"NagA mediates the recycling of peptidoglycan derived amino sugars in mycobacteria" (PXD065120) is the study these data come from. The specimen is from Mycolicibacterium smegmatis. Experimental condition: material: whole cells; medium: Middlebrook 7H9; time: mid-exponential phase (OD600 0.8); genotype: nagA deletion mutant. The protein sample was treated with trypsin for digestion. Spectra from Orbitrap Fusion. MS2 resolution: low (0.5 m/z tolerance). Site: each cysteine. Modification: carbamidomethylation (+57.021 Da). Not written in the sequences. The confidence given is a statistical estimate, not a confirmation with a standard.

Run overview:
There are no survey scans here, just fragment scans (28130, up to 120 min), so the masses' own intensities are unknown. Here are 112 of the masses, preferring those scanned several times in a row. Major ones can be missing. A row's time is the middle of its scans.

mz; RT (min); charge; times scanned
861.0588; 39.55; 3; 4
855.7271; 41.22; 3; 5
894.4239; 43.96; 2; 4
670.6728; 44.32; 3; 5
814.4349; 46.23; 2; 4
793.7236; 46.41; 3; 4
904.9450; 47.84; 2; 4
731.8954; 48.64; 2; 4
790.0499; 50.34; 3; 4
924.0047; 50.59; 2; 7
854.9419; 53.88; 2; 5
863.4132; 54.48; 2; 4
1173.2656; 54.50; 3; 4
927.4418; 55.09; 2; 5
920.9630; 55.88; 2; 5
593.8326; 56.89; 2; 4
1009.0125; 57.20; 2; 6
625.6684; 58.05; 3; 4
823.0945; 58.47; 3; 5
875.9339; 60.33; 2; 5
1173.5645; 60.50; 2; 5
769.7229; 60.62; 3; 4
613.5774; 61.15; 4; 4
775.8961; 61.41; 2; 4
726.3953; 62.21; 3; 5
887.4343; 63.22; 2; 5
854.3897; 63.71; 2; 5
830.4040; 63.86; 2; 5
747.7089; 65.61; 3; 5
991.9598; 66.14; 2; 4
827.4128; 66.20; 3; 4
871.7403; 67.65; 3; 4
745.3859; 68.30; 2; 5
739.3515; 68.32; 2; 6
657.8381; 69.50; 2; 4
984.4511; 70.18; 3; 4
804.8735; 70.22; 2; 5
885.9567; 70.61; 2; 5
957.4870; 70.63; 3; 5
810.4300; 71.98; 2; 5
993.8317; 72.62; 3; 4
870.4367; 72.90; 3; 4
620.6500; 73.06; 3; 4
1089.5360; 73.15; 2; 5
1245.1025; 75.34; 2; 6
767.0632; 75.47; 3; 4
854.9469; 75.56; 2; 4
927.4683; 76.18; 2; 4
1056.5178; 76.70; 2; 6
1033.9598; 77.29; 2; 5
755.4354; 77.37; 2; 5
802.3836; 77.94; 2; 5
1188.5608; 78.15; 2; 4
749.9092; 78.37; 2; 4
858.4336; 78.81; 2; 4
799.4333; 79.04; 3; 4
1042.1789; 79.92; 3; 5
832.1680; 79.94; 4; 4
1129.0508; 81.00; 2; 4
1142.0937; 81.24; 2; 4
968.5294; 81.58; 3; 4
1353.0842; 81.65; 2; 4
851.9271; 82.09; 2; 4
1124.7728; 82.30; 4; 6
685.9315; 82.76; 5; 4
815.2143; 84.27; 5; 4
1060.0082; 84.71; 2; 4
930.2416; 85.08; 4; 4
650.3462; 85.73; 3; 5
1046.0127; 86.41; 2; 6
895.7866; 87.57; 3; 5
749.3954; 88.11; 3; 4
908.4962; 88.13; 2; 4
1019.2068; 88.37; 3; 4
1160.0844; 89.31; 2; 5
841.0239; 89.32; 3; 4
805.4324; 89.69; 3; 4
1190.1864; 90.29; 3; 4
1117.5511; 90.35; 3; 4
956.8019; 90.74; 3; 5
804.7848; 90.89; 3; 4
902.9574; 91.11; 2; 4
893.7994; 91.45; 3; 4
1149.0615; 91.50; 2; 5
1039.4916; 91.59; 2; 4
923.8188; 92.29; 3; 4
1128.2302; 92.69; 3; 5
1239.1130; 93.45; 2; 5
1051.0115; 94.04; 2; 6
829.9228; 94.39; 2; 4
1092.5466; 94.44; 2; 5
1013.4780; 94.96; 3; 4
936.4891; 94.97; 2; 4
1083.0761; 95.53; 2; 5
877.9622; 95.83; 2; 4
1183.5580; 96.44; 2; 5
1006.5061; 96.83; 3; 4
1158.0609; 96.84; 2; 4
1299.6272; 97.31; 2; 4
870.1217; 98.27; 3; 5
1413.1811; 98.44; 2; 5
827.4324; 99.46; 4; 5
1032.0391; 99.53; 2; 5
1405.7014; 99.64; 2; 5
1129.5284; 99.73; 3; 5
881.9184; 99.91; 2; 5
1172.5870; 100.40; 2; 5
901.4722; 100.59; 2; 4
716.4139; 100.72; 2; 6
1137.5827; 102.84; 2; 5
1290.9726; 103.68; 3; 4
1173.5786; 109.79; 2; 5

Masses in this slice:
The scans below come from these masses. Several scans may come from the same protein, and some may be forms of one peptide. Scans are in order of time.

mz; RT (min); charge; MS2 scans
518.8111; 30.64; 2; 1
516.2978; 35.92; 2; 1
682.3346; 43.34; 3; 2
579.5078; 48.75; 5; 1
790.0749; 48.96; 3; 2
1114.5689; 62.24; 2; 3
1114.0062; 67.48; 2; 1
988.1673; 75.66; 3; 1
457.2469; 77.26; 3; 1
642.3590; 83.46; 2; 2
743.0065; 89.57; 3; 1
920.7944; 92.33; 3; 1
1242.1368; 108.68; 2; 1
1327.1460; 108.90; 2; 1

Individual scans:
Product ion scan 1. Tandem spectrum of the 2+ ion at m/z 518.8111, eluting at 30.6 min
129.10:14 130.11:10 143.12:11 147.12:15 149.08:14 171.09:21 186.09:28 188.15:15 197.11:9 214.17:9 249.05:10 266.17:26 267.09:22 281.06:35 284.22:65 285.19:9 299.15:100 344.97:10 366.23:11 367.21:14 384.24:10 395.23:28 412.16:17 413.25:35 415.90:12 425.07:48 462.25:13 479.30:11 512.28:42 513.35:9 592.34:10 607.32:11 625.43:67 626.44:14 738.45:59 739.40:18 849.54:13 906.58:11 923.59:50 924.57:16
Top hit: LGQLLVEHK [0.99]
Peak identities: y1 (147.12) | y2 (284.22) | y3 (413.25) | y4 (512.28) | y5 (625.43) | y6 (738.45) | y8 (923.59) | y8^2 (462.25) | b2 (171.09) | b3 (299.15) | b4 (412.16) | y1-18 (129.10) | y2-18 (266.17) | a2 (143.12) | a4 (384.24) | b4-17 or y3-18 (395.23) | y5-18 or b6-17 (607.32) | y4+i (513.35) | y5+i (626.44) | y6+i (739.40) | y8+i (924.57)

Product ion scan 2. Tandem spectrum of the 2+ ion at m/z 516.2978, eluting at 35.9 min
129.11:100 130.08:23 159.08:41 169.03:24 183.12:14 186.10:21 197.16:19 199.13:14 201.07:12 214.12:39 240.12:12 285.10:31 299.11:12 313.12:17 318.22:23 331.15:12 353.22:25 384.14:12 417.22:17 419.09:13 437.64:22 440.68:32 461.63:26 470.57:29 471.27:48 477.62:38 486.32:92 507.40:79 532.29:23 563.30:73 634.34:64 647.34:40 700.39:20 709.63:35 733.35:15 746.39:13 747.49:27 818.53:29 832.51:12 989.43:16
Top hit: VNALAPGYVK [0.90]
Peak identities: y5 (563.30) | y6 (634.34) | y7 (747.49) | y8 (818.53) | b2 (214.12) | b3 (285.10) | y1-18 (129.11) | b2-17 (197.16) | a2 (186.10) | p-18^2 (507.40)

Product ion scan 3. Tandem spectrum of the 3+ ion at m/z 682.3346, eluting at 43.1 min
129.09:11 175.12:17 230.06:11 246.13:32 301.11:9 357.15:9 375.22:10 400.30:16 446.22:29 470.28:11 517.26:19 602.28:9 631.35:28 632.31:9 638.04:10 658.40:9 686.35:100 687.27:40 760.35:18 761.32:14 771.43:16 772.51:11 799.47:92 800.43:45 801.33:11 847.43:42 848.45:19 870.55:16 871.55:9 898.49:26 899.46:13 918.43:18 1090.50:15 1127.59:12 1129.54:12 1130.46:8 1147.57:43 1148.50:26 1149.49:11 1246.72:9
Top hit: RAEISELVGGDASENAAEAR [0.99]
Peak identities: y1 (175.12) | y2 (246.13) | y3 (375.22) | y4 (446.22) | y5 (517.26) | y6 (631.35) | y7 (760.35) | y8 (847.43) | y9 (918.43) | y11 (1090.50) | y12 (1147.57) | y13 (1246.72) | b3 (357.15) | b4 (470.28) | b6 (686.35) | b7 (799.47) | b7^2 (400.30) | b8 (898.49) | b11 (1127.59) | y12-18 (1129.54) | a1 (129.09) | a6 (658.40) | a7 (771.43) | a8 (870.55) | y6+i (632.31) | b6+i (687.27) | y8+i (848.45) | b8+i (899.46) | y12-18+i (1130.46) | y12+i (1148.50)

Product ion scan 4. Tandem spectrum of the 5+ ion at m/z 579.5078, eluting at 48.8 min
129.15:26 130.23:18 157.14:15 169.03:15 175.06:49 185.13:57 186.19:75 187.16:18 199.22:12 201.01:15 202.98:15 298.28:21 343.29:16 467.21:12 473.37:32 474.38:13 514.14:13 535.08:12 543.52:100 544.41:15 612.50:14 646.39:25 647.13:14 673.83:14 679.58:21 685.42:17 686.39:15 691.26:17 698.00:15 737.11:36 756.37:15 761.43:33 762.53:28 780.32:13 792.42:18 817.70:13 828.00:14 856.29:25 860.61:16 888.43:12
Top hit: ANVEGSQTAVASVRPILDERDPDLGKR [0.90]
Peak identities: y1 (175.06) | y4 (473.37) | y6 (685.42) | y9^2 (543.52) | y18^3 (679.58) | b2 (186.19) | y1-18 (157.14) | y3-17 or y6^2 (343.29) | y20^3 or b21^3 (737.11) | y4+i (474.38)

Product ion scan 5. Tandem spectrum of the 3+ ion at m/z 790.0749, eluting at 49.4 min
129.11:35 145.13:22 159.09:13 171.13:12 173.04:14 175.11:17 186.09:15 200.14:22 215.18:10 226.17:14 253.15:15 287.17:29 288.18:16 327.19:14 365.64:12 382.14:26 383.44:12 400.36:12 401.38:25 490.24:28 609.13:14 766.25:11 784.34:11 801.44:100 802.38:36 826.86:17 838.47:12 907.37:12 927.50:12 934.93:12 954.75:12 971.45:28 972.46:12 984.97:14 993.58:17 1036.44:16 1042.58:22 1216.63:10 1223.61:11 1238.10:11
Top hit: TANITTDKPQGAGAAGLPTADELR [0.90]
Peak identities: y1 (175.11) | y2 (288.18) | y7 (801.44) | y7^2 (401.38) | y9 (971.45) | y10 (1042.58) | y17^2 (826.86) | y19^2 (934.93) | y20^2 (984.97) | b2 (173.04) | b3 (287.17) | y13-18 (1223.61) | b4-18 (382.14) | a2 (145.13) | y7+i (802.38) | y9+i (972.46)

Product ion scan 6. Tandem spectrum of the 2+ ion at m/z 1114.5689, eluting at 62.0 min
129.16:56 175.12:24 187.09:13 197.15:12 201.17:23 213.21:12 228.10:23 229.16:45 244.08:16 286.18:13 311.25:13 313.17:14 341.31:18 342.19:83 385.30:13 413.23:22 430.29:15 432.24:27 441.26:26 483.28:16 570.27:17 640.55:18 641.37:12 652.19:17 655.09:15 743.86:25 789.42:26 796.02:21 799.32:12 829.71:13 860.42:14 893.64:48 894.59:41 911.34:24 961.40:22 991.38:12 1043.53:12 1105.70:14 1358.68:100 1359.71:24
Top hit: VQGGTMERLTFDPAAFGFKR [0.90]; alternatively DLLVWDKPAASATAPSGTGQSR [0.05]
Peak identities, assuming the first: y1 (175.12) | b2 (228.10) | b4 (342.19) | y2-17 (286.18) | y3-18 (432.24) | y8 or y15^2 (893.64) | p-18^2 (1105.70)

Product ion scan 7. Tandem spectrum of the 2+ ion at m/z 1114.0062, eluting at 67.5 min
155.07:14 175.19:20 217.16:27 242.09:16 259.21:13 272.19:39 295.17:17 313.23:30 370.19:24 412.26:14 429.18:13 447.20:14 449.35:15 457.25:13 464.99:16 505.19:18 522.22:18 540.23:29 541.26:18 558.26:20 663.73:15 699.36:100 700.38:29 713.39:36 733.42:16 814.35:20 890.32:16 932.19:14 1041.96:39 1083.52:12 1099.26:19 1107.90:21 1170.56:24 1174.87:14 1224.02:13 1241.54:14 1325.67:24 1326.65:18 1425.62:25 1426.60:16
Top hit: TSGPSQPFPSASGPDDGPSWPR [0.90]
Peak identities: y1 (175.19) | y2 (272.19) | y6 (699.36) | y7 (814.35) | y10 (1083.52) | y11 (1170.56) | y12 (1241.54) | y14 (1425.62) | y14^2 (713.39) | b6 (558.26) | b5-18 (412.26) | b6-18 (540.23) | y6+i (700.38) | y14+i (1426.60)

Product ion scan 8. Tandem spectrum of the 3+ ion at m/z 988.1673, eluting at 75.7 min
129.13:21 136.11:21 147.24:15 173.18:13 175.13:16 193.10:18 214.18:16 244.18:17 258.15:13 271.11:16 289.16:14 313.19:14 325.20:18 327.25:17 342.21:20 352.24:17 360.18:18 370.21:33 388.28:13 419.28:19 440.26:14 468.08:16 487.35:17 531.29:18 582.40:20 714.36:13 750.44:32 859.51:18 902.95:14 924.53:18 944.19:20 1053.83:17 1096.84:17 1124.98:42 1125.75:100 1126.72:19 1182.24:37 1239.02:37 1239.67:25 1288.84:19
Top hit: GSGSVVNIGSMSGIIVNRPQMQPAYNASK [0.90]
Peak identities: y1 (147.24) | y4 (419.28) | y5 (582.40) | y6^2 (327.25) | y7 (750.44) | y17^2 (944.19) | y20^2 (1096.84) | y21^2 (1124.98) | y23^2 (1239.02) | b4 (289.16) | b5 (388.28) | b6 (487.35) | b6^2 (244.18) | b8 (714.36) | y1-18 (129.13) | b4-18 (271.11) | b5-18 (370.21) | a5 (360.18) | immonium Y (136.11)

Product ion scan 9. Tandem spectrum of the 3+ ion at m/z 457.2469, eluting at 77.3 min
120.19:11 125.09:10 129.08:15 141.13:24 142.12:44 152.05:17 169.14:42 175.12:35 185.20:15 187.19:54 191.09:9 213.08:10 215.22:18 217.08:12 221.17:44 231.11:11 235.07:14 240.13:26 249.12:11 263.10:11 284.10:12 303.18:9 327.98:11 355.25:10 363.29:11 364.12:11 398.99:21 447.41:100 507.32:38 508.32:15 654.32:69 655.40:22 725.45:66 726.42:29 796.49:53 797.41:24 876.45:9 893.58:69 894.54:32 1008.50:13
Top hit: LTFDPAAFGFKR [0.99]
Peak identities: y1 (175.12) | y2 (303.18) | y2^2 (152.05) | y4 (507.32) | y5 (654.32) | y5^2 (327.98) | y6 (725.45) | y6^2 (363.29) | y7 (796.49) | y7^2 (398.99) | y8 (893.58) | y8^2 (447.41) | y9 (1008.50) | b2 (215.22) | a2 (187.19) | immonium F (120.19) | y4+i (508.32) | y5+i (655.40) | y6+i (726.42) | y7+i (797.41) | y8+i (894.54)

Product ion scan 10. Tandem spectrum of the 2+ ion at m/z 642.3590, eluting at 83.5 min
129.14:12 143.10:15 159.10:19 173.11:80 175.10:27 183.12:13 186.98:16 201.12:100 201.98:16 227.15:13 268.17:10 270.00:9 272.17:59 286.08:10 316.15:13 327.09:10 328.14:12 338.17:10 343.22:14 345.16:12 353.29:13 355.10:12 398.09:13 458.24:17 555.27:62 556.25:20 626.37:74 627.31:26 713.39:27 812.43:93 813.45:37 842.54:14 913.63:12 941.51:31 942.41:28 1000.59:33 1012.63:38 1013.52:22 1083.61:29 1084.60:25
Top hit: SLAAEWAPLGIR [0.99]
Peak identities: y1 (175.10) | y3 (345.16) | y4 (458.24) | y5 (555.27) | y6 (626.37) | y7 (812.43) | y8 (941.51) | y9 (1012.63) | y10 (1083.61) | b2 (201.12) | b3 (272.17) | b4 (343.22) | y3-17 (328.14) | b2-18 (183.12) | a2 (173.11) | immonium W (159.10) | y5+i (556.25) | y6+i (627.31) | y7+i (813.45) | y9+i (1013.52) | y10+i (1084.60)

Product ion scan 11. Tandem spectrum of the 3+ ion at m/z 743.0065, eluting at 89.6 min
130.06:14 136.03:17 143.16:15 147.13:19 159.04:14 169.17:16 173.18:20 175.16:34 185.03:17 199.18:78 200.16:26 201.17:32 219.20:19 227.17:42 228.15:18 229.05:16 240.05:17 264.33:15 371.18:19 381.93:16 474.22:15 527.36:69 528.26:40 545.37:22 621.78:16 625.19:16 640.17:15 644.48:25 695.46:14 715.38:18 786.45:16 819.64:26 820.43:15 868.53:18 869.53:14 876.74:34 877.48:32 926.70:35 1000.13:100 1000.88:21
Top hit: TSGPSQPFPSASGPDDGPSWPR [0.60]
Peak identities: y1 (175.16) | y4 (545.37) | y12^2 (621.78) | b19-18^2 (876.74) | immonium W (159.04)

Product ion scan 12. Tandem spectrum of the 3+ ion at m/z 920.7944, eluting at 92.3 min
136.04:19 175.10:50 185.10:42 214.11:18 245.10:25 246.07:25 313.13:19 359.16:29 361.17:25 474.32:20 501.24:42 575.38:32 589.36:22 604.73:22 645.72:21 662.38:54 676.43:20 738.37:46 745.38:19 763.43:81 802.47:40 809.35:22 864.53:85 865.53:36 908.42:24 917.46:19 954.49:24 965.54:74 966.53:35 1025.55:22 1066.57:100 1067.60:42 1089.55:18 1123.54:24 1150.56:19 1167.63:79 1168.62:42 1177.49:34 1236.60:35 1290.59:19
Top hit: GSSVLVVHGDDGLDELTTTTTSTIWR [0.99]
Peak identities: y1 (175.10) | y2 (361.17) | y3 (474.32) | y4 (575.38) | y5 (662.38) | y6 (763.43) | y7 (864.53) | y8 (965.54) | y10 (1167.63) | b12 (1123.54) | b13 (1236.60) | b14^2 (676.43) | y6-18 (745.38) | b3-18 (214.11) | b4-18 (313.13) | y9 or b11 (1066.57) | y7+i (865.53) | y8+i (966.53) | y10+i (1168.62)

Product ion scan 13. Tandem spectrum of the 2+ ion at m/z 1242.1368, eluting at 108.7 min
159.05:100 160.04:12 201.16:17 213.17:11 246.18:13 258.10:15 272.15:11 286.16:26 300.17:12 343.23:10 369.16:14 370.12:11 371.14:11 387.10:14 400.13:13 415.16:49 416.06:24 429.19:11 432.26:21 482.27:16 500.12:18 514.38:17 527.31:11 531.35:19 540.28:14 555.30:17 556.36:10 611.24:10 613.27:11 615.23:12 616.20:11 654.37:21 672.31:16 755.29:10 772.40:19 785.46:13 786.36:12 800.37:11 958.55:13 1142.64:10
Top hit: DLWVTGLQPDTDAIADQLVADVK [0.99]
Peak identities: y2 (246.18) | y4 (432.26) | y5 (531.35) | y7 (772.40) | y9 (958.55) | y11 (1142.64) | b3 (415.16) | b5 (615.23) | b6 (672.31) | b7 (785.46) | y3-18 (343.23) | b6-18 (654.37) | a2 (201.16) | b4 or y5-17 (514.38) | immonium W (159.05)

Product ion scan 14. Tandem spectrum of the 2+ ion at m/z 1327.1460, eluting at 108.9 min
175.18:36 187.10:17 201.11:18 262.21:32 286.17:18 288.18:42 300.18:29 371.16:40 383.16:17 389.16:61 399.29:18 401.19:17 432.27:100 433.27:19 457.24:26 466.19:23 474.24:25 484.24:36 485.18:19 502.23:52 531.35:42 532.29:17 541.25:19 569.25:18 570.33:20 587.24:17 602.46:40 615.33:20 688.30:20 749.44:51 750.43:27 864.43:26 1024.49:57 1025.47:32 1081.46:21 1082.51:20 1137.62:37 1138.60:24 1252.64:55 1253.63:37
Top hit: ITSEALGEVQEMIDICDFAVGLSR [0.99]
Peak identities: y1 (175.18) | y2 (262.21) | y4 (432.27) | y5 (531.35) | y6 (602.46) | y7 (749.44) | y8 (864.43) | y9 (1024.49) | y10 (1137.62) | y11 (1252.64) | b5 (502.23) | b6 (615.33) | b5-18 (484.24) | a2 (187.10) | a5 (474.24) | y4+i (433.27) | y5+i (532.29) | y7+i (750.43) | y9+i (1025.47) | y10+i (1138.60) | y11+i (1253.63)

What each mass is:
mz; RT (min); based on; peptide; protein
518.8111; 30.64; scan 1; LGQLLVEHK; pcd
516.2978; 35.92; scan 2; VNALAPGYVK; Sorbitol utilization protein SOU2 (A0QYB9)
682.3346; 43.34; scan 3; RAEISELVGGDASENAAEAR; trpD
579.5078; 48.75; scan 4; ANVEGSQTAVASVRPILDERDPDLGKR; UPF0409 lipoprotein (I7FS93)
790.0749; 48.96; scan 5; TANITTDKPQGAGAAGLPTADELR; pcd
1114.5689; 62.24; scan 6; VQGGTMERLTFDPAAFGFKR; trpD
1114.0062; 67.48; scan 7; TSGPSQPFPSASGPDDGPSWPR; trpD
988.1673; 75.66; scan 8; GSGSVVNIGSMSGIIVNRPQMQPAYNASK; Sorbitol utilization protein SOU2 (A0QYB9)
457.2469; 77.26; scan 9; LTFDPAAFGFKR; trpD
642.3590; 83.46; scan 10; SLAAEWAPLGIR; Sorbitol utilization protein SOU2 (A0QYB9)
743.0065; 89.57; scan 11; TSGPSQPFPSASGPDDGPSWPR (uncertain); trpD, if the peptide is right
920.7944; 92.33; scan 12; GSSVLVVHGDDGLDELTTTTTSTIWR; trpD
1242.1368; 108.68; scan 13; DLWVTGLQPDTDAIADQLVADVK; UPF0409 lipoprotein (I7FS93)
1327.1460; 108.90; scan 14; ITSEALGEVQEMIDICDFAVGLSR; pcd

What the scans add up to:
- Scans 1, 5 and 14: 3 peptides of aldehyde dehydrogenase (NAD(+)) (pcd, I7G4T8). These scans cover residues 2-25, 103-111 and 125-148 of its 527 residues.
- Scans 2, 8 and 10: 3 peptides of Sorbitol utilization protein SOU2 (MSMEG_3604, A0QYB9). These scans cover residues 138-166 and 175-196 of its 255 residues.
- Scans 3, 6, 7, 9 and 12: 5 peptides of Anthranilate phosphoribosyltransferase (trpD, A0R048). These scans cover residues 2-23 and 232-296 of its 364 residues. Scan 11 may belong here too.
- Scans 4 and 13: 2 peptides of UPF0409 lipoprotein (MSMEI_5270, I7FS93). These scans cover residues 235-257 and 308-334 of its 402 residues.